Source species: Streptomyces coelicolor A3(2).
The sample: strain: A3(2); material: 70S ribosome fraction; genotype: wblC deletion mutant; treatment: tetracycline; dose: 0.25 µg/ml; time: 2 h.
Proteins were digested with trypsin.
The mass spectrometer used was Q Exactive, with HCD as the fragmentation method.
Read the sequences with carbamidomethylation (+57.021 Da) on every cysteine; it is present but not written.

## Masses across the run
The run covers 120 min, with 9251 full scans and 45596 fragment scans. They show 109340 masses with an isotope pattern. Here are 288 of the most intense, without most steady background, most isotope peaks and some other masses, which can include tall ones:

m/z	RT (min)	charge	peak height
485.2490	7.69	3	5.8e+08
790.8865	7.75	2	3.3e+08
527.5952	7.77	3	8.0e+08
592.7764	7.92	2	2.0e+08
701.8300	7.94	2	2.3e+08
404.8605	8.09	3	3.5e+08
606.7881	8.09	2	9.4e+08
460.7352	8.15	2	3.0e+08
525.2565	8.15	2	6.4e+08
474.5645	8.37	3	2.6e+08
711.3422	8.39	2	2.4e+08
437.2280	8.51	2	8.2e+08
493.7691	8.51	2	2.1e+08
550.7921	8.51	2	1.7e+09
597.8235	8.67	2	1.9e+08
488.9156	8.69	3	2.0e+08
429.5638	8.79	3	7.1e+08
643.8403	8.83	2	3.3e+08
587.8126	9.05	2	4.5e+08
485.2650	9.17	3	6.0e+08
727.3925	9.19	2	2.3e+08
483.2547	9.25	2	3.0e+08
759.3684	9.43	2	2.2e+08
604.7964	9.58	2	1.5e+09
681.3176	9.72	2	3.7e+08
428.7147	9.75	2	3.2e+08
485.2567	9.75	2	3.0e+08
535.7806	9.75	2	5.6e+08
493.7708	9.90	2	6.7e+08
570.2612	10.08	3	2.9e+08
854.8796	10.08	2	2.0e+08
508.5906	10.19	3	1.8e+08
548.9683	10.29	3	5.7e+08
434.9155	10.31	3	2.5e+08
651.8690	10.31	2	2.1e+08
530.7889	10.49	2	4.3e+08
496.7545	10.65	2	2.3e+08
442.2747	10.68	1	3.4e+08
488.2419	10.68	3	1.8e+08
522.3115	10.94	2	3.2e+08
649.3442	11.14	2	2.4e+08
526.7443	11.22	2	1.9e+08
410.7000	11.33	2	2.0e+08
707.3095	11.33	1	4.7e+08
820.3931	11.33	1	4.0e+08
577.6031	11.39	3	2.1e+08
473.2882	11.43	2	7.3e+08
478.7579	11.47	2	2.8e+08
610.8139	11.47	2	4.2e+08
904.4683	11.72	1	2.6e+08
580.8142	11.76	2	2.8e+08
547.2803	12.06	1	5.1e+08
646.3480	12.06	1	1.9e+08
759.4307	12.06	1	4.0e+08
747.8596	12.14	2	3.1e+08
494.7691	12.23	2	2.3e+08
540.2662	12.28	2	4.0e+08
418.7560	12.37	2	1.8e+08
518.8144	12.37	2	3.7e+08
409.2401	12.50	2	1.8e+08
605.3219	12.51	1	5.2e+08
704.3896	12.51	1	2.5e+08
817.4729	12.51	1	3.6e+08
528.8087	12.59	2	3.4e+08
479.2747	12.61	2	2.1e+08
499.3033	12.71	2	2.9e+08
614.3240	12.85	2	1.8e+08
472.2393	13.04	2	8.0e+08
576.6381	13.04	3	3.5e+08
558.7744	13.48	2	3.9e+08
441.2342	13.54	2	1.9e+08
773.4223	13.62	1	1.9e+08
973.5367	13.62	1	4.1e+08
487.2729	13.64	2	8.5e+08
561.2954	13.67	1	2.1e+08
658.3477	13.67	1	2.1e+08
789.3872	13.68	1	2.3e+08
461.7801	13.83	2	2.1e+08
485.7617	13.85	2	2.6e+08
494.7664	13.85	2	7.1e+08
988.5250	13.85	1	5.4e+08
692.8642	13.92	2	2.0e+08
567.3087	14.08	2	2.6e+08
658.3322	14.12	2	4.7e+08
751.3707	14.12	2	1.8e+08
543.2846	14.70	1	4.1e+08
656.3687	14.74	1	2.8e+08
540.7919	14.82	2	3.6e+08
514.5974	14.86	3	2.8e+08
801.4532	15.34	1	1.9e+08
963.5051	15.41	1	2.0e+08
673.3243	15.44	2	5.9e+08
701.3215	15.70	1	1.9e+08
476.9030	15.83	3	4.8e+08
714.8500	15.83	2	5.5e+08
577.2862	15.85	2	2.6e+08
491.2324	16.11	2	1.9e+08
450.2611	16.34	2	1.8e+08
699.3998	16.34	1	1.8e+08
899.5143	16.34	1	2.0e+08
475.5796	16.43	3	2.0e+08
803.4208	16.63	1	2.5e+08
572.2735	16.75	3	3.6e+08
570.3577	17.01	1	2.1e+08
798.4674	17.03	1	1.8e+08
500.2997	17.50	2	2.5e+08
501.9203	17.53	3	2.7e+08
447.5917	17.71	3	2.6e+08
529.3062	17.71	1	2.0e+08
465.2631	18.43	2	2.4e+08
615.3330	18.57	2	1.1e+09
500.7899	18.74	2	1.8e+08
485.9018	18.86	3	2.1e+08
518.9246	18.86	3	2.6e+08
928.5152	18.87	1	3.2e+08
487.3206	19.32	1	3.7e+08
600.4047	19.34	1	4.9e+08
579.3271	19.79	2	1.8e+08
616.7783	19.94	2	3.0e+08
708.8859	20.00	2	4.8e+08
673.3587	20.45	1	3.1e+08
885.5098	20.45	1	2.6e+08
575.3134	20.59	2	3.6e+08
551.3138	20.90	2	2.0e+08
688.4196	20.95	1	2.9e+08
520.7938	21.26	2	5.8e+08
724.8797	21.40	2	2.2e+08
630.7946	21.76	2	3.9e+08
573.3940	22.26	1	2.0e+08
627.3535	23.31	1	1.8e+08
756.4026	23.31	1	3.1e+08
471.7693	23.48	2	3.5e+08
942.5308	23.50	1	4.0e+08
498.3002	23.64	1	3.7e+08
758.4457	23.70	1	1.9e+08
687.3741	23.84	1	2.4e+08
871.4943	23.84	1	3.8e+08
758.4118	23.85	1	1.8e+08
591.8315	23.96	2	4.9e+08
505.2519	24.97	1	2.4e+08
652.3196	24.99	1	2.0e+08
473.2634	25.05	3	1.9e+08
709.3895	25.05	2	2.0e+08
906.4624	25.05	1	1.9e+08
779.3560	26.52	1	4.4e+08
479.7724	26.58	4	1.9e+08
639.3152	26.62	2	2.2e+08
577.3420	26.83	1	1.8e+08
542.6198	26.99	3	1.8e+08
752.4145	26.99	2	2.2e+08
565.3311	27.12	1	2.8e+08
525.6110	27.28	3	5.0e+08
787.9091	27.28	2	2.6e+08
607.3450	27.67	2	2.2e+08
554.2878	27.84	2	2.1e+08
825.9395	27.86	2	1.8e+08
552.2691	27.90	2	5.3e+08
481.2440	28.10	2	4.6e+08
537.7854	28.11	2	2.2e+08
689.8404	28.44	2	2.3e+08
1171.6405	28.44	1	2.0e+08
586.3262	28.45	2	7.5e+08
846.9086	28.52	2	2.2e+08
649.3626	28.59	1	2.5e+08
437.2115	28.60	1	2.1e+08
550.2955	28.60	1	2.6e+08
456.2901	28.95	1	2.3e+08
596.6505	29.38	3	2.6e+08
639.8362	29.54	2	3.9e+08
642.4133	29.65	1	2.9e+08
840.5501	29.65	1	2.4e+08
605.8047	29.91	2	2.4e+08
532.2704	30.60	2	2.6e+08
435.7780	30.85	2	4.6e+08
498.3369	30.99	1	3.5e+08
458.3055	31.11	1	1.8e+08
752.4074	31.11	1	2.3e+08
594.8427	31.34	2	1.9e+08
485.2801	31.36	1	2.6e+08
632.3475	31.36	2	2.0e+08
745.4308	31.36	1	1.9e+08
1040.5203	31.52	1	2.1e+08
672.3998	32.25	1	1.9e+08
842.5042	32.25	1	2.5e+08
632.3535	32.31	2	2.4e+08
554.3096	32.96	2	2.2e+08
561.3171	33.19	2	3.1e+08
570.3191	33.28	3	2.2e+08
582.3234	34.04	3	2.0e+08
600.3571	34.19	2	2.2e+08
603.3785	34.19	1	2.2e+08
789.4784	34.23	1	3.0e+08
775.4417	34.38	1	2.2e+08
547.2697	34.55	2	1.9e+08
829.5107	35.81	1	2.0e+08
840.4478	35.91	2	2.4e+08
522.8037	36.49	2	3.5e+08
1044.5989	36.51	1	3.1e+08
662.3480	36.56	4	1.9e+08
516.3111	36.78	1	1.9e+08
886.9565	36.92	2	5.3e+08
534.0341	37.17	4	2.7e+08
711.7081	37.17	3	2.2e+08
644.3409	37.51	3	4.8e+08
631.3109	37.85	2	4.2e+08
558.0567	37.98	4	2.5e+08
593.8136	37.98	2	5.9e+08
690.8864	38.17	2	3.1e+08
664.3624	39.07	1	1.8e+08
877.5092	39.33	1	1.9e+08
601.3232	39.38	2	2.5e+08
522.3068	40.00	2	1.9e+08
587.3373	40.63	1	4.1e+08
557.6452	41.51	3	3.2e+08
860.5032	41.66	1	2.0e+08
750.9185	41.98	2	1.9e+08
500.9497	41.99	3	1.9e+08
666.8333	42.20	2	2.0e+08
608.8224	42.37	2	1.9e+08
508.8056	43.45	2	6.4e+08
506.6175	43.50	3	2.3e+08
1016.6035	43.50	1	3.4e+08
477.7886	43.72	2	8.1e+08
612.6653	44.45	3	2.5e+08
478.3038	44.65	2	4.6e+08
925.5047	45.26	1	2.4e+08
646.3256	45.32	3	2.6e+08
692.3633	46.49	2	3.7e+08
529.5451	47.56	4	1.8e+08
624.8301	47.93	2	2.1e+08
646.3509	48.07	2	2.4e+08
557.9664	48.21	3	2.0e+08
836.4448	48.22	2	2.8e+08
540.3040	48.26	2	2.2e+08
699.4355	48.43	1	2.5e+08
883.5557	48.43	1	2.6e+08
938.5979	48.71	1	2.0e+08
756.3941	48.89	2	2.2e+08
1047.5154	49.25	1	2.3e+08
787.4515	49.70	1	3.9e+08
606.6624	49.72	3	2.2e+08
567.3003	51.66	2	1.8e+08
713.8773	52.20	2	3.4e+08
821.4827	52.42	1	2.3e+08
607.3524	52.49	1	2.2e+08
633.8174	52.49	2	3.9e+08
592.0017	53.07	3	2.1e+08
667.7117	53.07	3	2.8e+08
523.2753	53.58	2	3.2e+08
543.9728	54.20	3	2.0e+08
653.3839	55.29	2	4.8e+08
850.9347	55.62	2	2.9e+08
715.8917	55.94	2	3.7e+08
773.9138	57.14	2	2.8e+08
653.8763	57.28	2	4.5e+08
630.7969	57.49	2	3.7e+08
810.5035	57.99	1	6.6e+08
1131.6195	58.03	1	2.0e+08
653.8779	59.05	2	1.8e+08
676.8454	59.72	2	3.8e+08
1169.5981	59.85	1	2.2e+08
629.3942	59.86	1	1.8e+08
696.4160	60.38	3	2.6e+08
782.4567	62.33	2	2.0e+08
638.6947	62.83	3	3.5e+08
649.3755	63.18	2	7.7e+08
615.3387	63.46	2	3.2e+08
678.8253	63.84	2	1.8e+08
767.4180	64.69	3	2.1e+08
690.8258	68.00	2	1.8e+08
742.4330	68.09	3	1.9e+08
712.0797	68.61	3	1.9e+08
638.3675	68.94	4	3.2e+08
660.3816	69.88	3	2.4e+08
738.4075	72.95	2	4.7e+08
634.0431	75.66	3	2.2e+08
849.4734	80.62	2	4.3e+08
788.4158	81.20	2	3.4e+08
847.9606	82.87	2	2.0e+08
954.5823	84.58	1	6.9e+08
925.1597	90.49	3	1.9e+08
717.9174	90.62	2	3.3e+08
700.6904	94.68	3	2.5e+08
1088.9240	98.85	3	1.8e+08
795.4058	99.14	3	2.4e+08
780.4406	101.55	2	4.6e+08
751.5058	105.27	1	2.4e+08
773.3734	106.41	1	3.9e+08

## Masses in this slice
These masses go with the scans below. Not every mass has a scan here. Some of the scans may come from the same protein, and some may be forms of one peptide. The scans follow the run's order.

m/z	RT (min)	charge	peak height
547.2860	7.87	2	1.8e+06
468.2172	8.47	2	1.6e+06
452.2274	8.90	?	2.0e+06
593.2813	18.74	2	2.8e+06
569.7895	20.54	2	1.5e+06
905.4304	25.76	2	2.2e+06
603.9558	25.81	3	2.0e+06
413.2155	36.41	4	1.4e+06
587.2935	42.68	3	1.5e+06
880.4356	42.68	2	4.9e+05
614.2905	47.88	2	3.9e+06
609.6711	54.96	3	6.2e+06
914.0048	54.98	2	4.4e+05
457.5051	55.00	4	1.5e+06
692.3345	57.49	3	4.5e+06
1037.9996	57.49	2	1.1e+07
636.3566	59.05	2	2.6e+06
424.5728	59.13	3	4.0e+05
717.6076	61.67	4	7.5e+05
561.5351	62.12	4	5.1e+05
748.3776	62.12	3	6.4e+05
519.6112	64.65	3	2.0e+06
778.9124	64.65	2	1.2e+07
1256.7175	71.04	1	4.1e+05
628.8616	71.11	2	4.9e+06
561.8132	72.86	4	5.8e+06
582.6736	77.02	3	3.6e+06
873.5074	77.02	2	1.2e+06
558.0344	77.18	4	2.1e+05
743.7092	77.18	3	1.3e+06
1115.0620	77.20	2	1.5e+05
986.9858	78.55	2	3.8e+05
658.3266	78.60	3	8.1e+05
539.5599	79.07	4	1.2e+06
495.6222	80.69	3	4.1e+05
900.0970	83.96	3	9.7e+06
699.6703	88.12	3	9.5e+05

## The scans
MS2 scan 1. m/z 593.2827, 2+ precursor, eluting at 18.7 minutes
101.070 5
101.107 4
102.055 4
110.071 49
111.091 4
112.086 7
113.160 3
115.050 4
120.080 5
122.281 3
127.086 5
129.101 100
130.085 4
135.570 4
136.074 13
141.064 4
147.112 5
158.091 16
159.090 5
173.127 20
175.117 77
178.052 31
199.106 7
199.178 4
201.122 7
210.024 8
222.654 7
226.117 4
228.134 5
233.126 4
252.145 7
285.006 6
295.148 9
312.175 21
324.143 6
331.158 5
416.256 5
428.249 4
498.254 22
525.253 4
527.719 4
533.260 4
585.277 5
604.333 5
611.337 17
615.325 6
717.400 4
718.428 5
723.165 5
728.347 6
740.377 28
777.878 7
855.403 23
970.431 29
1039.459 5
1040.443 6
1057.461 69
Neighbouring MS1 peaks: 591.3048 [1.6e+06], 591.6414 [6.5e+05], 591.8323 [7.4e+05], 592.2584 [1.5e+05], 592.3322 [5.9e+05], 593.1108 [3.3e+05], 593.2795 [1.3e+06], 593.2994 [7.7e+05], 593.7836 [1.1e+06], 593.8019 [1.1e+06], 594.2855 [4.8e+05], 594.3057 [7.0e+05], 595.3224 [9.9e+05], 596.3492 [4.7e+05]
Interpretation: KSDDELWHR (confident)
Labelled peaks: 175.117: y1+, 312.175: y2+, 498.254: y3+, 611.337: y4+, 740.377: y5+, 855.403: y6+, 970.431: y7+, 1057.461: y8+, 331.158: b3+, 158.091: y1-NH3+, 295.148: y2-NH3+, 1039.459: y8-H2O+, 1040.443: y8-NH3+, 199.106: b2-NH3+, 101.107: a1+, 324.143: int WH, 102.055: E immonium, 110.071: H immonium, 112.086: R-NH3 immonium, 159.090: W immonium

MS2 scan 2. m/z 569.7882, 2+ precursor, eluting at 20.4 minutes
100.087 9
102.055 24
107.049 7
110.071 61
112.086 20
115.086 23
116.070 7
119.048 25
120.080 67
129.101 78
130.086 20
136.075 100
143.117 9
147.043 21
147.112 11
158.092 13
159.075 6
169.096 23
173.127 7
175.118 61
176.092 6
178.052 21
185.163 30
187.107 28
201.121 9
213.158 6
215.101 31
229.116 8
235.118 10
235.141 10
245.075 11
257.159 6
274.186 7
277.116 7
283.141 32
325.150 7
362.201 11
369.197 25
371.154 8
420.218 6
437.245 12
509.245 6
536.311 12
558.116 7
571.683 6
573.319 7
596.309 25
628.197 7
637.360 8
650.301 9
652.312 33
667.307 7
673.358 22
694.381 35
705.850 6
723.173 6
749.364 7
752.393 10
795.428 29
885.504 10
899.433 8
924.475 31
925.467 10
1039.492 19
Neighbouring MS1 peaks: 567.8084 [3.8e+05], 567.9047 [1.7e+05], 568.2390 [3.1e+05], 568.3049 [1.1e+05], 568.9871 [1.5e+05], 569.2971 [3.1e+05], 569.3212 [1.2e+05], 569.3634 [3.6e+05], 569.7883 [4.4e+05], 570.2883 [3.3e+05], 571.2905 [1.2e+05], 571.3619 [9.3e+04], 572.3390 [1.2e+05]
Interpretation: VDETGTVYVR (confident)
Labelled peaks: 175.118: y1+, 274.186: y2+, 437.245: y3+, 536.311: y4+, 637.360: y5+, 694.381: y6+, 795.428: y7+, 924.475: y8+, 1039.492: y9+, 215.101: b2+, 158.092: y1-NH3+, 257.159: y2-NH3+, 420.218: y3-NH3+, 187.107: a2+, 362.201: int VYV, 102.055: E immonium, 112.086: R-NH3 immonium, 136.075: Y immonium

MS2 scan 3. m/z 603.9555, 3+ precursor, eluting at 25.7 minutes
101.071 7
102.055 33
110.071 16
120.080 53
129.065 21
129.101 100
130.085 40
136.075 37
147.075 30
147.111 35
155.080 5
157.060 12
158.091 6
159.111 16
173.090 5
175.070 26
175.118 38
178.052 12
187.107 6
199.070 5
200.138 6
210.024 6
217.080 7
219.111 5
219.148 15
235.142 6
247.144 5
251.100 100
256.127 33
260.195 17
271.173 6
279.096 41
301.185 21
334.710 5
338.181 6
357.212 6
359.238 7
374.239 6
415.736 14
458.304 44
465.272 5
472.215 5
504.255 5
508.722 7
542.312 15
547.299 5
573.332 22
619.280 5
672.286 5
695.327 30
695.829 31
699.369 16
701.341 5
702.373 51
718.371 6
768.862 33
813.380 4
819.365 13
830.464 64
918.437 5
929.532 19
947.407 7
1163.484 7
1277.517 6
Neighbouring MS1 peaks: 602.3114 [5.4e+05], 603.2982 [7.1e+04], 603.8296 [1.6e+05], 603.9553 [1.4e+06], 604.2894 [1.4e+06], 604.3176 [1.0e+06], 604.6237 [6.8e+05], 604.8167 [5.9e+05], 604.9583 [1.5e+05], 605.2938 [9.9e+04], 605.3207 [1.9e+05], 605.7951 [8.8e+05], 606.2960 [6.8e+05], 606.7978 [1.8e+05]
Interpretation: SSVFAERDAEQSENLK (confident)
Labelled peaks: 147.111: y1+, 260.195: y2+, 374.239: y3+, 718.371: y6+, 918.437: y8+, 695.327: y12++, 768.862: y13++, 175.070: b2+, 129.101: y1-H2O+, 130.085: y1-NH3+, 357.212: y3-NH3+, 701.341: y6-NH3+, 508.722: y9-NH3++, 157.060: b2-H2O+, 256.127: b3-H2O+, 147.075: a2+, 504.255: int FAER, 101.071: Q immonium, 102.055: E immonium, 120.080: F immonium, 695.829: y12++ M+1
Probably co-isolated: DYVKEDVAIR (2+, m/z 604.32): 175.118: y1+, 279.096: b2+, 359.238: y3+, 458.304: y4+, 573.332: y5+, 702.373: y6+, 830.464: y7+, 929.532: y8+

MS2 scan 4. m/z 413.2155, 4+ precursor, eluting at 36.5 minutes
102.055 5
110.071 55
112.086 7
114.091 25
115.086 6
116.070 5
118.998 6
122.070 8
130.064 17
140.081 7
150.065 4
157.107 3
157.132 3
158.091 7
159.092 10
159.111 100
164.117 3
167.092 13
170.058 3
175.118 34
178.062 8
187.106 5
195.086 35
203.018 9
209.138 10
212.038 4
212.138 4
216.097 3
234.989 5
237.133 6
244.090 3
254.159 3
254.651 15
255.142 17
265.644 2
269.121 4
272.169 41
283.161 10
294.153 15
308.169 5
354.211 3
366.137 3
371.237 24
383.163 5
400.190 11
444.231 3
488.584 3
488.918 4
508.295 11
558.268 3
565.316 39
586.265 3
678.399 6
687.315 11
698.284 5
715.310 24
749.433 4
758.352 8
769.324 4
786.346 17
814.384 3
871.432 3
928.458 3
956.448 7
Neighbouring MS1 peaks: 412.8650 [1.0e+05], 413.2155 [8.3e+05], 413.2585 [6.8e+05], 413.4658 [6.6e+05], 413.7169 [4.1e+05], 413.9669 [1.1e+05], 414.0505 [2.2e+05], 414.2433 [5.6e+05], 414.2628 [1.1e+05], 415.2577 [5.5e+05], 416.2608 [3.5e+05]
Interpretation: SVNERWEAIGHVPR (confident)
Labelled peaks: 175.118: y1+, 272.169: y2+, 371.237: y3+, 508.295: y4+, 254.651: y4++, 565.316: y5+, 283.161: y5++, 678.399: y6+, 749.433: y7+, 488.584: y12+++, 187.106: b2+, 157.107: y1-H2O+, 158.091: y1-NH3+, 254.159: y2-H2O+, 255.142: y2-NH3+, 354.211: y3-NH3+, 159.111: a2+, 167.092: int GH-CO, 195.086: int GH, 209.138: int HV-CO, 216.097: int NE-CO, 237.133: int HV, 244.090: int NE, 294.153: int GHV, 308.169: int IGH, 400.190: int NER, 586.265: int NERW, 102.055: E immonium, 110.071: H immonium, 112.086: R-NH3 immonium, 159.092: W immonium, 488.918: y12+++ M+1

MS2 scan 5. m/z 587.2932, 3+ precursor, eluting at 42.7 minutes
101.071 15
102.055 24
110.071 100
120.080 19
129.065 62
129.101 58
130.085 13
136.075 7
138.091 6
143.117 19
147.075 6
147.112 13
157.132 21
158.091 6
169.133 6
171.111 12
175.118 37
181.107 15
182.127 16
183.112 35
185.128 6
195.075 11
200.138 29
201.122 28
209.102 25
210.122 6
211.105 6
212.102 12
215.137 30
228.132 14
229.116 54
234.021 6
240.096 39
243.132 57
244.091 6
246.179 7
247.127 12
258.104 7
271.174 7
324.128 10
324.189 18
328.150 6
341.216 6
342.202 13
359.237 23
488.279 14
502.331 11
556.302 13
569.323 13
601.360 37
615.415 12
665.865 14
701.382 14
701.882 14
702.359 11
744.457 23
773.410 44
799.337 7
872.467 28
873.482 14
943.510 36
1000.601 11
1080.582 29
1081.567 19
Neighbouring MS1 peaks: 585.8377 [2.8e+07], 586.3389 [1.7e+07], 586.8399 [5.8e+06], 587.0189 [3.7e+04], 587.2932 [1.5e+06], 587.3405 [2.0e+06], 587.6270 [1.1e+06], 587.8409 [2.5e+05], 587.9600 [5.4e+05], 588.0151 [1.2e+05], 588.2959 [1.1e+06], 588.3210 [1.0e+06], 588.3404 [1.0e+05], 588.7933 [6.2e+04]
Interpretation: EQVDAHHAVGDLEALR (confident)
Labelled peaks: 175.118: y1+, 359.237: y3+, 488.279: y4+, 601.360: y5+, 773.410: y7+, 872.467: y8+, 943.510: y9+, 1080.582: y10+, 702.359: y13++, 258.104: b2+, 158.091: y1-NH3+, 271.174: y2-NH3+, 240.096: b2-H2O+, 799.337: b7-H2O+, 102.055: a1+, 228.132: int AVG, 324.128: int DAH, 101.071: Q immonium, 110.071: H immonium

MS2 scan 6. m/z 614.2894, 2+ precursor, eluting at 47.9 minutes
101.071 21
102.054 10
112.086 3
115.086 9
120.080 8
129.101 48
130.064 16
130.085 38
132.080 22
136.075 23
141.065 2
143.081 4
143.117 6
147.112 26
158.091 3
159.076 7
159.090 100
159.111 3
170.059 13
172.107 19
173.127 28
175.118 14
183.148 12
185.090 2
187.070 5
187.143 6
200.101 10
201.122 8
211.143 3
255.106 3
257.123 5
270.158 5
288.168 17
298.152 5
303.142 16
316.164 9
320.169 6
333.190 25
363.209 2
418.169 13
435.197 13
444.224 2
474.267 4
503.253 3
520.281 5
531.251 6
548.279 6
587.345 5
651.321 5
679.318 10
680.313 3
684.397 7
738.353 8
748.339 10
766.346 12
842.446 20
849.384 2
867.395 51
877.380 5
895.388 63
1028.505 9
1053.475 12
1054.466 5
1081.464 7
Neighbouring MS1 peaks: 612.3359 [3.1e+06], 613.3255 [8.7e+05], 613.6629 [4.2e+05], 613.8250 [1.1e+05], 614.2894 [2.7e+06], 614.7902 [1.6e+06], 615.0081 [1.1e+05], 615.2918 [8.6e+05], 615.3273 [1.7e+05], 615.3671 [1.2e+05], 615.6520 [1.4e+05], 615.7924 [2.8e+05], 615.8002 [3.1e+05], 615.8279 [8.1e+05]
Interpretation: YRDLMSEWK (confident)
Labelled peaks: 147.112: y1+, 333.190: y2+, 320.169: b2+, 435.197: b3+, 548.279: b4+, 679.318: b5+, 766.346: b6+, 895.388: b7+, 1081.464: b8+, 129.101: y1-H2O+, 130.085: y1-NH3+, 316.164: y2-NH3+, 444.224: y3-H2O+, 303.142: b2-NH3+, 418.169: b3-NH3+, 531.251: b4-NH3+, 748.339: b6-H2O+, 877.380: b7-H2O+, 520.281: a4+, 651.321: a5+, 738.353: a6+, 867.395: a7+, 1053.475: a8+, 102.054: E immonium, 112.086: R-NH3 immonium, 136.075: Y immonium, 159.090: W immonium

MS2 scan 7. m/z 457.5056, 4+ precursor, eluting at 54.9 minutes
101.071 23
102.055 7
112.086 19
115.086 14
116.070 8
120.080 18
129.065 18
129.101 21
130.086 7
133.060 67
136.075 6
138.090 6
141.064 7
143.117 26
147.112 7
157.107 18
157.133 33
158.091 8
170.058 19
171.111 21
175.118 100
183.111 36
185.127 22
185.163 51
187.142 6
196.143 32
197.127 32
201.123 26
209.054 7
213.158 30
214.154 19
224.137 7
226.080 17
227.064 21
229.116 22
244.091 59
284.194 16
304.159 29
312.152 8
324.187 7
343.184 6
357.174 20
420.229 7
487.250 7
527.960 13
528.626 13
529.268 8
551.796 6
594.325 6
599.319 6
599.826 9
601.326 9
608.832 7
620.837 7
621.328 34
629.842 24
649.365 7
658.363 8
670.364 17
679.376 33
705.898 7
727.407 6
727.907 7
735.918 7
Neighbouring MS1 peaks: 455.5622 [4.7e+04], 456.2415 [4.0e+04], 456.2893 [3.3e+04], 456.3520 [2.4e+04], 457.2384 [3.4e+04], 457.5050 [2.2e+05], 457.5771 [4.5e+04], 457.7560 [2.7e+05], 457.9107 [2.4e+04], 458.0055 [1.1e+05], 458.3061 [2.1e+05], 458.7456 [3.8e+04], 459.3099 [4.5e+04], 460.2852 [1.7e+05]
Interpretation: LDQLVALVETRREER (confident)
Labelled peaks: 175.118: y1+, 304.159: y2+, 594.325: y9++, 629.842: y10++, 420.229: y10+++, 679.376: y11++, 735.918: y12++, 229.116: b2+, 357.174: b3+, 157.107: y1-H2O+, 158.091: y1-NH3+, 529.268: y8-NH3++, 620.837: y10-H2O++, 621.328: y10-NH3++, 670.364: y11-H2O++, 727.407: y12-NH3++, 201.123: a2+, 284.194: int LVA, 101.071: Q immonium, 102.055: E immonium, 112.086: R-NH3 immonium, 727.907: y12-NH3++ M+1

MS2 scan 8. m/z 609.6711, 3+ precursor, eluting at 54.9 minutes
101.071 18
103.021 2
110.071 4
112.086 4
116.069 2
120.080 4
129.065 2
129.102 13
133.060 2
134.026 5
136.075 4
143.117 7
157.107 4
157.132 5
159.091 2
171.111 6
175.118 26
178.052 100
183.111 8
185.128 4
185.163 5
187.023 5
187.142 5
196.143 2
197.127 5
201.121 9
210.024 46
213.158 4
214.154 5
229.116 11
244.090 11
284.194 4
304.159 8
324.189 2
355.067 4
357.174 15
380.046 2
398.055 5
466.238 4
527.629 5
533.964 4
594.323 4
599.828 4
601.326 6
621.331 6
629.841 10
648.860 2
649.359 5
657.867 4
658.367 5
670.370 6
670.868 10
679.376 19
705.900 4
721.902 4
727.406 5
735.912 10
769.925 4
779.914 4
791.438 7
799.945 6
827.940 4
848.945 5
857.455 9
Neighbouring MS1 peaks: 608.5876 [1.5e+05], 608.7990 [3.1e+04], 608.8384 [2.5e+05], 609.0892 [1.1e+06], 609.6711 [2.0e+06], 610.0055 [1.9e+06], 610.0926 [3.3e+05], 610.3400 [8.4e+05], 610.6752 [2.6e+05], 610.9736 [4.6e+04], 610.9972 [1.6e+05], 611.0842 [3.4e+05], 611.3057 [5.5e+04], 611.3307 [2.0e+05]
Same neutral mass as scan 7, in a different charge state and at about the same time. Shared peaks include that scan's b2+, b3+, y1+, y2+, y9++, y10++, y11++ and y12++.
Interpretation: LDQLVALVETRREER (confident)
Labelled peaks: 175.118: y1+, 304.159: y2+, 594.323: y9++, 629.841: y10++, 679.376: y11++, 735.912: y12++, 799.945: y13++, 857.455: y14++, 229.116: b2+, 357.174: b3+, 157.107: y1-H2O+, 621.331: y10-NH3++, 670.370: y11-H2O++, 670.868: y11-NH3++, 727.406: y12-NH3++, 791.438: y13-NH3++, 848.945: y14-NH3++, 201.121: a2+, 284.194: int LVA, 101.071: Q immonium, 112.086: R-NH3 immonium

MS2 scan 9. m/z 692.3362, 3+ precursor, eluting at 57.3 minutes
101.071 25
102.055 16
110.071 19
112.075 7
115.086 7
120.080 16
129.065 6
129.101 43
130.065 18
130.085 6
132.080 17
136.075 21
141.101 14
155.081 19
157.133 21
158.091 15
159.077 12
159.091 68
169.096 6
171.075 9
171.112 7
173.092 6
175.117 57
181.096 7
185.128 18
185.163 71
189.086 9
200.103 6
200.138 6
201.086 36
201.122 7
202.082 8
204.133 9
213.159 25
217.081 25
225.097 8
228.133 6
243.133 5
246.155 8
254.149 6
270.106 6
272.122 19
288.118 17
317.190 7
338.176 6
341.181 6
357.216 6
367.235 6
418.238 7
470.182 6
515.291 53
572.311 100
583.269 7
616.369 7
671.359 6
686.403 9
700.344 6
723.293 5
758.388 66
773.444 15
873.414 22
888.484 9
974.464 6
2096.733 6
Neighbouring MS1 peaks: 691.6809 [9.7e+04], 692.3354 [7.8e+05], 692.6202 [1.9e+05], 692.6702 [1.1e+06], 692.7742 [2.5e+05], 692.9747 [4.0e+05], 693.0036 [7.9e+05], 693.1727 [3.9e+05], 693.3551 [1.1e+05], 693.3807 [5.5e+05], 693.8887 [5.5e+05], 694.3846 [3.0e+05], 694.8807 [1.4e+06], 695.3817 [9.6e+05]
Interpretation: LVSEAEALSNSTDWGPTAAR (confident)
Labelled peaks: 175.117: y1+, 246.155: y2+, 317.190: y3+, 418.238: y4+, 515.291: y5+, 572.311: y6+, 758.388: y7+, 873.414: y8+, 974.464: y9+, 213.159: b2+, 700.344: b7+, 158.091: y1-NH3+, 185.163: a2+, 155.081: int GP, 157.133: int AL-CO, 171.075: int ST-H2O, 173.092: int TA, 185.128: int AL, 189.086: int ST, 201.086: int EA, 201.122: int LS, 202.082: int SN, 217.081: int SE, 270.106: int SEA-H2O, 272.122: int AEA, 288.118: int SEA, 341.181: int PTAA, 102.055: E immonium, 159.091: W immonium

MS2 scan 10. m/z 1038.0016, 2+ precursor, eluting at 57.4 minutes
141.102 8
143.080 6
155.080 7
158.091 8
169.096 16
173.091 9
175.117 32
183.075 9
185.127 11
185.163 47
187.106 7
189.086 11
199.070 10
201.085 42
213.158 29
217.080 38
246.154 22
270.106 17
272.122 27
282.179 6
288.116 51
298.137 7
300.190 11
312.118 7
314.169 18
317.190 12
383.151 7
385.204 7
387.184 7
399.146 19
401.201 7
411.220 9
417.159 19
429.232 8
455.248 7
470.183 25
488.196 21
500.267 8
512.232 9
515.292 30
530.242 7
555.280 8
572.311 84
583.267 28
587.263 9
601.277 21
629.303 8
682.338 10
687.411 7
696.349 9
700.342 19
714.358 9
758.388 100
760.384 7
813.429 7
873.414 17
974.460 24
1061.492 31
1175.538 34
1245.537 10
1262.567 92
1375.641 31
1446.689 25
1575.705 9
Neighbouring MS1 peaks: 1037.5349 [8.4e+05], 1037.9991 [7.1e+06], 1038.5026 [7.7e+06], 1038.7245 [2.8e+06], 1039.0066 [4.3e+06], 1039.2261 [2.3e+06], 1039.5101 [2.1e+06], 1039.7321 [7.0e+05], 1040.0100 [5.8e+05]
The same neutral mass as scan 9, in a different charge state and at about the same time. Recurring here: scan 9's y1+, y2+, y3+, y5+, y6+, y7+, y8+ and y9+.
Interpretation: LVSEAEALSNSTDWGPTAAR (confident)
Labelled peaks: 175.117: y1+, 246.154: y2+, 317.190: y3+, 515.292: y5+, 572.311: y6+, 758.388: y7+, 873.414: y8+, 974.460: y9+, 1061.492: y10+, 1175.538: y11+, 1262.567: y12+, 1375.641: y13+, 1446.689: y14+, 213.158: b2+, 300.190: b3+, 429.232: b4+, 500.267: b5+, 629.303: b6+, 700.342: b7+, 813.429: b8+, 158.091: y1-NH3+, 555.280: y6-NH3+, 1245.537: y12-NH3+, 282.179: b3-H2O+, 411.220: b4-H2O+, 682.338: b7-H2O+, 185.163: a2+, 143.080: int AA, 155.080: int GP, 169.096: int VS-H2O, 173.091: int TA, 183.075: int EA-H2O, 185.127: int AL, 187.106: int VS, 189.086: int ST, 199.070: int SE-H2O, 201.085: int EA, 217.080: int SE, 270.106: int SEA-H2O, 272.122: int AEA, 288.116: int SEA, 314.169: int EAL, 385.204: int AEAL, 387.184: int VSEA, 401.201: int EALS, 417.159: int SEAE

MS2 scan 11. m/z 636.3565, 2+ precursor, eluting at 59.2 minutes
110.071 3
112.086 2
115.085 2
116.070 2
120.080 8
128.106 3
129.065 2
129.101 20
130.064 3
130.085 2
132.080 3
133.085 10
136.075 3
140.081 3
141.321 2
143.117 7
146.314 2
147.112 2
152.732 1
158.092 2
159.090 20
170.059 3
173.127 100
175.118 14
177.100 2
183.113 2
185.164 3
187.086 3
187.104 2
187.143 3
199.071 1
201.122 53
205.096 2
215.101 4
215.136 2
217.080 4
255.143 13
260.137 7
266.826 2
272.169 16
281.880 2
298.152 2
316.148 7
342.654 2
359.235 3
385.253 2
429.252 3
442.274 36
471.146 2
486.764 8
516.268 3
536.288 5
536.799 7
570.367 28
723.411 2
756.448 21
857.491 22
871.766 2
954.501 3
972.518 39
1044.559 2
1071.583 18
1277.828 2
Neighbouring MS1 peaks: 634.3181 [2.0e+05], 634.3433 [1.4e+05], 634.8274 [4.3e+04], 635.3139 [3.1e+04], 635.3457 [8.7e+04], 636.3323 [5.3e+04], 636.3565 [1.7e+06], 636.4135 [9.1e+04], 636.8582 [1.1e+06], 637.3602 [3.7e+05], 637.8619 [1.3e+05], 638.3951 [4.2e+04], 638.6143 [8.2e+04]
Interpretation: SLVDTWKGLPR (confident)
Labelled peaks: 175.118: y1+, 272.169: y2+, 385.253: y3+, 442.274: y4+, 570.367: y5+, 756.448: y6+, 857.491: y7+, 429.252: y7++, 972.518: y8+, 486.764: y8++, 1071.583: y9+, 201.122: b2+, 516.268: b5+, 158.092: y1-NH3+, 255.143: y2-NH3+, 954.501: y8-H2O+, 183.113: b2-H2O+, 173.127: a2+, 199.071: int DT-H2O, 215.101: int VD, 217.080: int DT, 316.148: int VDT, 112.086: R-NH3 immonium, 159.090: W immonium

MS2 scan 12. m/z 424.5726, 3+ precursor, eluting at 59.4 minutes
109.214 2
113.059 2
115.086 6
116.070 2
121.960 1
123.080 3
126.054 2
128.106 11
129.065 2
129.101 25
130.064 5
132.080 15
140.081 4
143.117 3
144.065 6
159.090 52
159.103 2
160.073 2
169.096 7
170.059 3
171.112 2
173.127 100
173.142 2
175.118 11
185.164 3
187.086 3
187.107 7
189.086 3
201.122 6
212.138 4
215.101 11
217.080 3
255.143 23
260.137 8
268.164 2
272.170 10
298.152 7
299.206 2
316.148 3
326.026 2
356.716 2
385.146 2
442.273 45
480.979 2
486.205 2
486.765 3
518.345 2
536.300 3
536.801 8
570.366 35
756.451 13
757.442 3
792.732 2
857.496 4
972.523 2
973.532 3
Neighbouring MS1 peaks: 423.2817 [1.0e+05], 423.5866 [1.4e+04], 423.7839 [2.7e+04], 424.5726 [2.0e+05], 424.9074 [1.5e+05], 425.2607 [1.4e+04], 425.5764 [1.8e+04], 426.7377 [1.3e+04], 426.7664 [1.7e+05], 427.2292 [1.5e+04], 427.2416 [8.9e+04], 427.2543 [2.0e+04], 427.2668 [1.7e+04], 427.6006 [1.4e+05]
The same neutral mass as scan 11, at another charge and at about the same time. Shared peaks include that scan's y1+, y2+, y4+, y5+, y6+, y7+, y8+ and y8++.
Interpretation: SLVDTWKGLPR (confident)
Labelled peaks: 175.118: y1+, 272.170: y2+, 442.273: y4+, 570.366: y5+, 756.451: y6+, 857.496: y7+, 972.523: y8+, 486.765: y8++, 536.300: y9++, 201.122: b2+, 255.143: y2-NH3+, 173.127: a2+, 143.117: int GL-CO, 171.112: int GL, 187.107: int VD-CO, 189.086: int DT-CO, 215.101: int VD, 217.080: int DT, 268.164: int GLP, 299.206: int KGL, 316.148: int VDT, 159.090: W immonium

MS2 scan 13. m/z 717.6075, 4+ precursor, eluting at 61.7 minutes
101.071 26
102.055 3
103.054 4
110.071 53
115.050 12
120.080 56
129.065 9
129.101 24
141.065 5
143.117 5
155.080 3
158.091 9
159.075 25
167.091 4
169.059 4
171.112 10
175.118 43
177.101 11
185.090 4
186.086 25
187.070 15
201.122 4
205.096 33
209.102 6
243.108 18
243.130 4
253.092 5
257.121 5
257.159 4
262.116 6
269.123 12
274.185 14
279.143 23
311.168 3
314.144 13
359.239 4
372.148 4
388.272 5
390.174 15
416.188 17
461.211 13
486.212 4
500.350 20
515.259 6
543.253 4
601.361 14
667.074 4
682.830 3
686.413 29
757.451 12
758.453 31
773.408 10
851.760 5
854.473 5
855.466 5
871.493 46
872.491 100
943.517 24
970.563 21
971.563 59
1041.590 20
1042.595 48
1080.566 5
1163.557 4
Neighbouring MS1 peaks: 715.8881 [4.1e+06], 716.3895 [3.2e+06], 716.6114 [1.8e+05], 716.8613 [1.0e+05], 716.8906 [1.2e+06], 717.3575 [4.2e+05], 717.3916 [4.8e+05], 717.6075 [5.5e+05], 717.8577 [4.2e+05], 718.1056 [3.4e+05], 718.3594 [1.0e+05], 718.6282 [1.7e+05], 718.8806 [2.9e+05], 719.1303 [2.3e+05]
Interpretation: DAQTAVDHLREQVDAHHAVGDLEALR isolated at M+1 (fairly confident)
Labelled peaks: 175.118: y1+, 359.239: y3+, 601.361: y5+, 773.408: y7+, 872.491: y8+, 943.517: y9+, 1080.566: y10+, 187.070: b2+, 682.830: b12++, 158.091: y1-NH3+, 854.473: y8-H2O+, 855.466: y8-NH3+, 169.059: b2-H2O+, 159.075: a2+, 101.071: Q immonium, 102.055: E immonium, 110.071: H immonium

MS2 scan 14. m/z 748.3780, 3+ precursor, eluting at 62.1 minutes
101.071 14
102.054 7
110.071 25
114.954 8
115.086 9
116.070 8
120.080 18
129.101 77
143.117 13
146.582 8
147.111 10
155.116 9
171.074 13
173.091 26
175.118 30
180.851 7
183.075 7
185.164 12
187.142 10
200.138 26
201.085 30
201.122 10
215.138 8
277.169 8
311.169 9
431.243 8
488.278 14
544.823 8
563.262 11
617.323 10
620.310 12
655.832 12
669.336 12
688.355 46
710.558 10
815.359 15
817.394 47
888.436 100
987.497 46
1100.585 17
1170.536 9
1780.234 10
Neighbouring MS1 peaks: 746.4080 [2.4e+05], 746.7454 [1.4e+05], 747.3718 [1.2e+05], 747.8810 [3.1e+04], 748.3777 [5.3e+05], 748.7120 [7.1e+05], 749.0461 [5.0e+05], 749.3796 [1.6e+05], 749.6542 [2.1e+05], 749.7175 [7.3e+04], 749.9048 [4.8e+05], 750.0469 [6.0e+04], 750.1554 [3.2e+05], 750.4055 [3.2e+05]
Interpretation: QSDEARGAKEALVAEAEELAR (fairly confident)
Labelled peaks: 175.118: y1+, 488.278: y4+, 617.323: y5+, 688.355: y6+, 817.394: y7+, 888.436: y8+, 987.497: y9+, 1100.585: y10+, 815.359: b8+, 563.262: b11-H2O++, 669.336: b13-H2O++, 101.071: a1+, 173.091: int EA-CO, 183.075: int EA-H2O, 200.138: int AK, 201.085: int EA, 102.054: E immonium

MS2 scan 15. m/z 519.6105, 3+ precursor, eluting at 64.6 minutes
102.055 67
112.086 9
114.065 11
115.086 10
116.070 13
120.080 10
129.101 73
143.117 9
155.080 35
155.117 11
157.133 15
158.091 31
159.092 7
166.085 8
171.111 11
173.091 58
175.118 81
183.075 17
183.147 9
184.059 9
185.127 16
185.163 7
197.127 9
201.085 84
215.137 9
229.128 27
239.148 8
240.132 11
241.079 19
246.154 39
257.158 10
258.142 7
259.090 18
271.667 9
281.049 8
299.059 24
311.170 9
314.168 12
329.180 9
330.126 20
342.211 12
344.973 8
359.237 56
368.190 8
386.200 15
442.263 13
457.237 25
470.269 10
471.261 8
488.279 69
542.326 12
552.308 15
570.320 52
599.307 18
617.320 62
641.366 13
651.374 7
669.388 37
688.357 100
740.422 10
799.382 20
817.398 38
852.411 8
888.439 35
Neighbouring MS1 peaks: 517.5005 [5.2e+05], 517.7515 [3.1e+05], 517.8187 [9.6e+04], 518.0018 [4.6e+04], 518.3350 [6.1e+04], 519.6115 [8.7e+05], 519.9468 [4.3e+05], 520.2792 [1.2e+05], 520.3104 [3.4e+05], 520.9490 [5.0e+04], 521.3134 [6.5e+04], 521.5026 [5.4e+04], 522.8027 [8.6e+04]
Compared with scan 14, this peptide measures about 686.30 Da lighter. Shared peaks include scan 14's y1+, y4+, y5+, y6+, y7+ and y8+.
Interpretation: GAKEALVAEAEELAR (confident)
Labelled peaks: 175.118: y1+, 246.154: y2+, 359.237: y3+, 488.279: y4+, 617.320: y5+, 688.357: y6+, 817.398: y7+, 888.439: y8+, 257.158: b3+, 386.200: b4+, 457.237: b5+, 570.320: b6+, 669.388: b7+, 740.422: b8+, 158.091: y1-NH3+, 229.128: y2-NH3+, 342.211: y3-NH3+, 470.269: y4-H2O+, 599.307: y5-H2O+, 799.382: y7-H2O+, 239.148: b3-H2O+, 240.132: b3-NH3+, 120.080: b3-H2O++, 368.190: b4-H2O+, 552.308: b6-H2O+, 651.374: b7-H2O+, 542.326: a6+, 143.117: int VA-CO, 157.133: int AL-CO, 171.111: int VA, 173.091: int EA-CO, 183.075: int EA-H2O, 185.127: int AL, 201.085: int EA, 241.079: int EE-H2O, 258.142: int KE, 259.090: int EE, 311.170: int AKE-H2O, 314.168: int EAL, 329.180: int AKE, 330.126: int EAE, 442.263: int KEAL, 102.055: E immonium, 112.086: R-NH3 immonium

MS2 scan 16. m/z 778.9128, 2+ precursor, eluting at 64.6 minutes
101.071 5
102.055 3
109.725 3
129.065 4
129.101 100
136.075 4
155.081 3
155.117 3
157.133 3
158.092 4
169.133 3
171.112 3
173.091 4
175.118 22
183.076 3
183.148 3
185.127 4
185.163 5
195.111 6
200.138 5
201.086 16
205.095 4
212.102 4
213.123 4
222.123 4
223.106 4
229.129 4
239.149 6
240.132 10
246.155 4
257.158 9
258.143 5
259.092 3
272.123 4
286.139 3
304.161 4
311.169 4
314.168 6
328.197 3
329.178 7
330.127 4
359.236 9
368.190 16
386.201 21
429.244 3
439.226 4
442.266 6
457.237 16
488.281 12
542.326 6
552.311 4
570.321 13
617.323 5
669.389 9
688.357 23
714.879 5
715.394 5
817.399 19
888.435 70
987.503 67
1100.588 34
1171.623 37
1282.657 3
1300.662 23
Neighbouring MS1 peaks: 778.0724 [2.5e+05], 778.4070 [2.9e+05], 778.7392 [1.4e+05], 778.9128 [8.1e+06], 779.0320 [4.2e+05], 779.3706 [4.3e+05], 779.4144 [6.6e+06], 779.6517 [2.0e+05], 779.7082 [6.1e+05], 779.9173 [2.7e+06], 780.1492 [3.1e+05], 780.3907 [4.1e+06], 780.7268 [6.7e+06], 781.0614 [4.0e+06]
Same neutral mass as scan 15, at another charge and at about the same time. Shared peaks include that scan's y1+, y2+, y3+, y4+, y5+, y6+, y7+ and y8+.
Interpretation: GAKEALVAEAEELAR (confident)
Labelled peaks: 175.118: y1+, 246.155: y2+, 359.236: y3+, 488.281: y4+, 617.323: y5+, 688.357: y6+, 817.399: y7+, 888.435: y8+, 987.503: y9+, 1100.588: y10+, 1171.623: y11+, 1300.662: y12+, 714.879: y13++, 129.065: b2+, 257.158: b3+, 386.201: b4+, 457.237: b5+, 570.321: b6+, 669.389: b7+, 158.092: y1-NH3+, 229.129: y2-NH3+, 1282.657: y12-H2O+, 239.149: b3-H2O+, 240.132: b3-NH3+, 368.190: b4-H2O+, 439.226: b5-H2O+, 552.311: b6-H2O+, 101.071: a2+, 429.244: a5+, 542.326: a6+, 157.133: int AL-CO, 171.112: int VA, 173.091: int EA-CO, 183.076: int EA-H2O, 185.127: int AL, 200.138: int AK, 201.086: int EA, 258.143: int KE, 259.092: int EE, 272.123: int AEA, 311.169: int AKE-H2O, 314.168: int EAL, 329.178: int AKE, 330.127: int EAE, 442.266: int KEAL, 102.055: E immonium

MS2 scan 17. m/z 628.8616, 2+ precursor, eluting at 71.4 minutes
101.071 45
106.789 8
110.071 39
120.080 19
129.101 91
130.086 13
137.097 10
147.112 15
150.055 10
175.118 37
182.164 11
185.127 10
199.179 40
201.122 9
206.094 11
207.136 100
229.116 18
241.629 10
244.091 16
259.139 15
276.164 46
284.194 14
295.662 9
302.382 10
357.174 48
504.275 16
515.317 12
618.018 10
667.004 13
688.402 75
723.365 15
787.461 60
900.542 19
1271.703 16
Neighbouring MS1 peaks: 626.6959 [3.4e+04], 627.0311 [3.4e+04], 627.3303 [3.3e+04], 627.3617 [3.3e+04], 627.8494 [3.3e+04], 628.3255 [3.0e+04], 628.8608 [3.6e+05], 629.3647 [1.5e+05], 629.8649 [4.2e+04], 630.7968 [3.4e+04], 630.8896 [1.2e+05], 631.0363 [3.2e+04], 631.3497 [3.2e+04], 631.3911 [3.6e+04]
Compared with scan 8, the neutral mass is about 570.28 Da lighter. The peaks in common include scan 8's b2+, b3+ and y1+.
Interpretation: LDQLVALVETR (confident)
Labelled peaks: 175.118: y1+, 276.164: y2+, 504.275: y4+, 787.461: y7+, 900.542: y8+, 229.116: b2+, 357.174: b3+, 259.139: y2-NH3+, 201.122: a2+, 284.194: int LVA, 101.071: Q immonium

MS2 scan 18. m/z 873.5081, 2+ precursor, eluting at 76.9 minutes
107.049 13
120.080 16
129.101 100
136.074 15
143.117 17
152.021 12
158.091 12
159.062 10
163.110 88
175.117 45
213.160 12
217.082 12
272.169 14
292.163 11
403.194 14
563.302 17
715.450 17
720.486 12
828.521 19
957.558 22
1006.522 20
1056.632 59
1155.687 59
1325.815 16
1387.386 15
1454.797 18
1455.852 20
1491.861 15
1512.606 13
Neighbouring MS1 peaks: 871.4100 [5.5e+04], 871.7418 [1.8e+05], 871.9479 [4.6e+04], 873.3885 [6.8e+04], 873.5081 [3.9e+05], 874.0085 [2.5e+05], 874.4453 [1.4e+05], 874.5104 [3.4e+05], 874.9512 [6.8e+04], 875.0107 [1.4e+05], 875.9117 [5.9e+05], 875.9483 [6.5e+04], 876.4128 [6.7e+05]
Interpretation: KYEGLVVEIGLLEKR (confident)
Labelled peaks: 175.117: y1+, 715.450: y6+, 828.521: y7+, 957.558: y8+, 1056.632: y9+, 1155.687: y10+, 1325.815: y12+, 292.163: b2+, 158.091: y1-NH3+, 403.194: b3-H2O+, 213.160: int LV, 136.074: Y immonium

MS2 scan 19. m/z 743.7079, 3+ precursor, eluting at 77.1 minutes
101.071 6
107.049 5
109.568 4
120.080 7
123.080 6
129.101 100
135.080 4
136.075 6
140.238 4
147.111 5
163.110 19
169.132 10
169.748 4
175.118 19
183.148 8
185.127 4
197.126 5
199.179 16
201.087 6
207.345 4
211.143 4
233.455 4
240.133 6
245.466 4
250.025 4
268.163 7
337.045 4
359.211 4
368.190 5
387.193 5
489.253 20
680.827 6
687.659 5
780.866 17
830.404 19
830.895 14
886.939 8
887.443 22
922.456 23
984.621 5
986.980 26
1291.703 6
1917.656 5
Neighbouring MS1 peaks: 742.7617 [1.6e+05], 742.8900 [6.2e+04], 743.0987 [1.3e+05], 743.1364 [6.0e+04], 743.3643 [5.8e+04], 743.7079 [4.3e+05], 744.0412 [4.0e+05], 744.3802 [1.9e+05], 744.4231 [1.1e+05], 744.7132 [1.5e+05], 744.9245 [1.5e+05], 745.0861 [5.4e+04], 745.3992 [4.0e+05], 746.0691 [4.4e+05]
Interpretation: GAKEALVAEAEELARSDQWR (fairly confident)
Labelled peaks: 175.118: y1+, 489.253: y3+, 680.827: y11++, 780.866: y13++, 830.404: y14++, 886.939: y15++, 922.456: y16++, 986.980: y17++, 240.133: b3-NH3+, 120.080: b3-H2O++, 368.190: b4-H2O+, 101.071: a2+

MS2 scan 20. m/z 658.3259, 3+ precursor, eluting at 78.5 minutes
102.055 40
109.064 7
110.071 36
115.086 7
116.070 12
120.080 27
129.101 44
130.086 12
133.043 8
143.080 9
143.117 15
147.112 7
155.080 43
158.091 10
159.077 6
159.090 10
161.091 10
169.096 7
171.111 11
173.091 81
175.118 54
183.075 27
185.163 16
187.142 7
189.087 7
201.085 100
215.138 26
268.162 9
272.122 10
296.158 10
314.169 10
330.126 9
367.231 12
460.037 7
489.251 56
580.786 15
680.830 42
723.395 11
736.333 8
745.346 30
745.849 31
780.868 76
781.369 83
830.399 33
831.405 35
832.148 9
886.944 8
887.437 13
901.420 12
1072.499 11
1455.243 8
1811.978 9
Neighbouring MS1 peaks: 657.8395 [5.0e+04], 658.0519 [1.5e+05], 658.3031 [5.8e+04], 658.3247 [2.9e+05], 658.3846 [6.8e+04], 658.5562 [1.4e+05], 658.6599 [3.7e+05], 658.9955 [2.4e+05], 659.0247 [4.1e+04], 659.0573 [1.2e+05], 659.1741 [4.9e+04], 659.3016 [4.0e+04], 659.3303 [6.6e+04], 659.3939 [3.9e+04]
Compared with scan 19, this peptide measures about 256.15 Da lighter. The peaks in common include scan 19's y1+, y3+, y11++, y13++, y14++ and y15++.
Interpretation: EALVAEAEELARSDQWR (confident)
Labelled peaks: 175.118: y1+, 489.251: y3+, 580.786: y9++, 680.830: y11++, 745.346: y12++, 780.868: y13++, 830.399: y14++, 886.944: y15++, 201.085: b2+, 314.169: b3+, 158.091: y1-NH3+, 901.420: y7-NH3+, 183.075: b2-H2O+, 296.158: b3-H2O+, 102.055: a1+, 173.091: a2+, 143.117: int VA-CO, 171.111: int VA, 272.122: int AEA, 330.126: int EAE, 159.090: W immonium, 745.849: y12++ M+1, 781.369: y13++ M+1

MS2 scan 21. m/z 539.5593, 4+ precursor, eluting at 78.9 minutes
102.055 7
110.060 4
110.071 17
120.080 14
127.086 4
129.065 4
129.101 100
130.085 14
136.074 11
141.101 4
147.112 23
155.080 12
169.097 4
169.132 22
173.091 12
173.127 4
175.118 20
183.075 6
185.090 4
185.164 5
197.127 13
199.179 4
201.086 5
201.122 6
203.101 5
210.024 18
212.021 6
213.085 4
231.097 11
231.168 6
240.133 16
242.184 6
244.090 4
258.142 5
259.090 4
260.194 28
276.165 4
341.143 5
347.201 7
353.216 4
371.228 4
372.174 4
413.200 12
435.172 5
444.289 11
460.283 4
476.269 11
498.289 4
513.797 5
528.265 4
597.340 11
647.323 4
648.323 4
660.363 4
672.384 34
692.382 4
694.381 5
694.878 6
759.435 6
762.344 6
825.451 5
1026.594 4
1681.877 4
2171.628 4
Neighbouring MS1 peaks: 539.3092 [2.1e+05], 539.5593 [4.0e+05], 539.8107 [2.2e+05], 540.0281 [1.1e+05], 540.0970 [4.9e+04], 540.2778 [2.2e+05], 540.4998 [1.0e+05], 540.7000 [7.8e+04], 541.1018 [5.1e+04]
Interpretation: LKEELVTEAEKLVPVTDLK isolated at M+1 (fairly confident)
Labelled peaks: 147.112: y1+, 260.194: y2+, 476.269: y4+, 672.384: y6+, 242.184: b2+, 371.228: b3+, 692.382: b12++, 129.101: y1-H2O+, 130.085: y1-NH3+, 353.216: b3-H2O+, 372.174: int EEL, 413.200: int PVTD, 102.055: E immonium

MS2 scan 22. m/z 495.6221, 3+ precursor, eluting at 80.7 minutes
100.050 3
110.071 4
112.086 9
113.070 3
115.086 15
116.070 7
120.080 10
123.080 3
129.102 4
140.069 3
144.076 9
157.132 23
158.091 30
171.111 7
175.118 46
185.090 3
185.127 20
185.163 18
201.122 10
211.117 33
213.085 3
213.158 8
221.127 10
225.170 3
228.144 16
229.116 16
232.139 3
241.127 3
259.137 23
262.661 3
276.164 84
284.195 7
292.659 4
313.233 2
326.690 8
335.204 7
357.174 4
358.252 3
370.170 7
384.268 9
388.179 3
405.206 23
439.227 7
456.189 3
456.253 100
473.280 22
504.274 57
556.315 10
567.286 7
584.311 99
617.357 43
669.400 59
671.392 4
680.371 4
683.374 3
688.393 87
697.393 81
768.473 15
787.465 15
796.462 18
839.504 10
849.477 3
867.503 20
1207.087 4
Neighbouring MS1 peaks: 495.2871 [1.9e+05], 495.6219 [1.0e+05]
Interpretation: ARLDQLVALVETR isolated at M+1 (confident)
Labelled peaks: 175.118: y1+, 276.164: y2+, 405.206: y3+, 504.274: y4+, 617.357: y5+, 688.393: y6+, 787.465: y7+, 228.144: b2+, 456.253: b4+, 584.311: b5+, 292.659: b5++, 697.393: b6+, 796.462: b7+, 867.503: b8+, 158.091: y1-NH3+, 259.137: y2-NH3+, 388.179: y3-NH3+, 211.117: b2-NH3+, 439.227: b4-NH3+, 567.286: b5-NH3+, 680.371: b6-NH3+, 313.233: a3+, 556.315: a5+, 669.400: a6+, 839.504: a8+, 157.132: int AL-CO, 171.111: int VA, 185.127: int AL, 185.163: int LV-CO, 201.122: int LD-CO, 213.158: int LV, 229.116: int LD, 284.195: int LVA, 357.174: int LDQ, 112.086: R-NH3 immonium

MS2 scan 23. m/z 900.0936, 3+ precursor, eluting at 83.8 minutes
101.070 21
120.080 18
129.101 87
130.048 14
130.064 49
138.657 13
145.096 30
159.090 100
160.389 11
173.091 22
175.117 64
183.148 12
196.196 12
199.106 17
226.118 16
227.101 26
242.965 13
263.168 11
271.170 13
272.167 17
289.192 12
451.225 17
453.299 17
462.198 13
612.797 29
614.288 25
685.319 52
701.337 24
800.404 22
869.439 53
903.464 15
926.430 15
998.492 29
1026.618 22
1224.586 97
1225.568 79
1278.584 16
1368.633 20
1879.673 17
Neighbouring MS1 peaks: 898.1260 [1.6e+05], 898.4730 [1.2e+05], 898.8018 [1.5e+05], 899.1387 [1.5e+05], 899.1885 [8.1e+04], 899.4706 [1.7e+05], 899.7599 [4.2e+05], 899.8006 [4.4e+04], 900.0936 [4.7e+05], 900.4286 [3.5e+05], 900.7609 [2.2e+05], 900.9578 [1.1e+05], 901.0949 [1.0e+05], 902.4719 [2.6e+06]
Interpretation: TADGEKVVGSWQAGSPEEALAYFER isolated at M+1 (fairly confident)
Labelled peaks: 175.117: y1+, 451.225: y3+, 226.118: y3++, 614.288: y4+, 685.319: y5+, 869.439: y7+, 998.492: y8+, 1224.586: y10+, 612.797: y10++, 1368.633: y12+, 173.091: b2+, 701.337: b7+, 800.404: b8+, 145.096: a2+, 199.106: int PE-CO, 227.101: int PE, 101.070: Q immonium, 120.080: F immonium, 159.090: W immonium

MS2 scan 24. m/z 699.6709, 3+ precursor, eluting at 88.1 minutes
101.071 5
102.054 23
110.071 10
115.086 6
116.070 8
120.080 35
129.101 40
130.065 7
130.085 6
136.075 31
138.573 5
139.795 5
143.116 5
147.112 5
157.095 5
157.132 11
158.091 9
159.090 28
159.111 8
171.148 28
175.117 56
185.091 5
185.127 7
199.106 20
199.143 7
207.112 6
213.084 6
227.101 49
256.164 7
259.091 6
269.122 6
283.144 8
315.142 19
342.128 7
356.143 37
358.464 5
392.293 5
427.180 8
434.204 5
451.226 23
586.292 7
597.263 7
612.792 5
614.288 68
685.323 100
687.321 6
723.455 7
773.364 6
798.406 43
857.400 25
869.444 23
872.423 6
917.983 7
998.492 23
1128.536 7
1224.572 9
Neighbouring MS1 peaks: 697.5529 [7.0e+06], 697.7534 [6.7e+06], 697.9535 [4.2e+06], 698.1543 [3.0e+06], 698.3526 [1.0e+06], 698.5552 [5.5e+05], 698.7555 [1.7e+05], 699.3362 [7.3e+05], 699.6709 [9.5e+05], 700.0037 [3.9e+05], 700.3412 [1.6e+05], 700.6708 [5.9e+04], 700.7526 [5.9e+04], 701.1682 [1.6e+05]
Interpretation: VVGSWQAGSPEEALAYFER isolated at M+1 (confident)
Labelled peaks: 175.117: y1+, 451.226: y3+, 614.288: y4+, 685.323: y5+, 798.406: y6+, 869.444: y7+, 998.492: y8+, 1224.572: y10+, 612.792: y10++, 199.143: b2+, 256.164: b3+, 872.423: b9+, 158.091: y1-NH3+, 434.204: y3-NH3+, 597.263: y4-NH3+, 171.148: a2+, 129.101: int VG-CO, 157.095: int VG, 157.132: int AL-CO, 185.091: int SP, 185.127: int AL, 199.106: int PE-CO, 227.101: int PE, 259.091: int EE, 315.142: int WQ, 356.143: int PEE, 427.180: int PEEA, 101.071: Q immonium, 102.054: E immonium, 120.080: F immonium, 136.075: Y immonium, 159.090: W immonium

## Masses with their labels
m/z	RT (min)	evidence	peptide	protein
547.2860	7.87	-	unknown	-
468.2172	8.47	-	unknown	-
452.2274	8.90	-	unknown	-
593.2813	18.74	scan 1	KSDDELWHR	DUF349 domain-containing protein (Q8CK26)
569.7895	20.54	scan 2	VDETGTVYVR	DUF349 domain-containing protein (Q8CK26)
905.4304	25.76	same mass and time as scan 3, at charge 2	SSVFAERDAEQSENLK	DUF349 domain-containing protein (Q8CK26)
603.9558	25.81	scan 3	SSVFAERDAEQSENLK	DUF349 domain-containing protein (Q8CK26)
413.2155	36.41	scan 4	SVNERWEAIGHVPR	DUF349 domain-containing protein (Q8CK26)
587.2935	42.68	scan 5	EQVDAHHAVGDLEALR	DUF349 domain-containing protein (Q8CK26)
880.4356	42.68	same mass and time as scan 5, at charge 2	EQVDAHHAVGDLEALR	DUF349 domain-containing protein (Q8CK26)
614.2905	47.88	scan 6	YRDLMSEWK	DUF349 domain-containing protein (Q8CK26)
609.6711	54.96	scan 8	LDQLVALVETRREER	DUF349 domain-containing protein (Q8CK26)
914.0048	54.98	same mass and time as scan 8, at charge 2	LDQLVALVETRREER	DUF349 domain-containing protein (Q8CK26)
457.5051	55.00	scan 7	LDQLVALVETRREER	DUF349 domain-containing protein (Q8CK26)
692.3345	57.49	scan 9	LVSEAEALSNSTDWGPTAAR	DUF349 domain-containing protein (Q8CK26)
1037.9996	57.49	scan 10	LVSEAEALSNSTDWGPTAAR	DUF349 domain-containing protein (Q8CK26)
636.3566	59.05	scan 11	SLVDTWKGLPR	DUF349 domain-containing protein (Q8CK26)
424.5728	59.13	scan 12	SLVDTWKGLPR	DUF349 domain-containing protein (Q8CK26)
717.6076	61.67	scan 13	DAQTAVDHLREQVDAHHAVGDLEALR isolated at M+1	DUF349 domain-containing protein (Q8CK26)
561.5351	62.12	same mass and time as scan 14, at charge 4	QSDEARGAKEALVAEAEELAR	DUF349 domain-containing protein (Q8CK26)
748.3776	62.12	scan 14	QSDEARGAKEALVAEAEELAR	DUF349 domain-containing protein (Q8CK26)
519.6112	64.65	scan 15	GAKEALVAEAEELAR	DUF349 domain-containing protein (Q8CK26)
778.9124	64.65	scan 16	GAKEALVAEAEELAR	DUF349 domain-containing protein (Q8CK26)
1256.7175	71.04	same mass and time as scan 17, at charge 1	LDQLVALVETR	DUF349 domain-containing protein (Q8CK26)
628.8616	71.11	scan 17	LDQLVALVETR	DUF349 domain-containing protein (Q8CK26)
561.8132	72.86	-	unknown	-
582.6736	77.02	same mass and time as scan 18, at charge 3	KYEGLVVEIGLLEKR	DUF349 domain-containing protein (Q8CK26)
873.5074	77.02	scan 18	KYEGLVVEIGLLEKR	DUF349 domain-containing protein (Q8CK26)
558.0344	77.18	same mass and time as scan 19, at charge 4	GAKEALVAEAEELARSDQWR	DUF349 domain-containing protein (Q8CK26)
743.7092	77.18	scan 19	GAKEALVAEAEELARSDQWR	DUF349 domain-containing protein (Q8CK26)
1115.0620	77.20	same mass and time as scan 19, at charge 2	GAKEALVAEAEELARSDQWR	DUF349 domain-containing protein (Q8CK26)
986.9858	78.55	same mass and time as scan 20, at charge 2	EALVAEAEELARSDQWR	DUF349 domain-containing protein (Q8CK26)
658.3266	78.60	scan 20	EALVAEAEELARSDQWR	DUF349 domain-containing protein (Q8CK26)
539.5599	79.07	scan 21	LKEELVTEAEKLVPVTDLK isolated at M+1	DUF349 domain-containing protein (Q8CK26)
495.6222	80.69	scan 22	ARLDQLVALVETR isolated at M+1	DUF349 domain-containing protein (Q8CK26)
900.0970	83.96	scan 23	TADGEKVVGSWQAGSPEEALAYFER isolated at M+1	DUF349 domain-containing protein (Q8CK26)
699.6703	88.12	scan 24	VVGSWQAGSPEEALAYFER isolated at M+1	DUF349 domain-containing protein (Q8CK26)

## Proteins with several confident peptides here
- Scans 1, 2, 3, 4, 5, 6, 7, 8, 9, 10, 11, 12, 13, 14, 15, 16, 17, 18, 19, 20, 21, 22, 23 and 24: 20 peptides of DUF349 domain-containing protein (SCO1511, Q8CK26). These scans cover residues 9-58, 68-110, 117-142, 150-160, 164-172, 205-233, 262-296 and 304-317 of its 355 residues.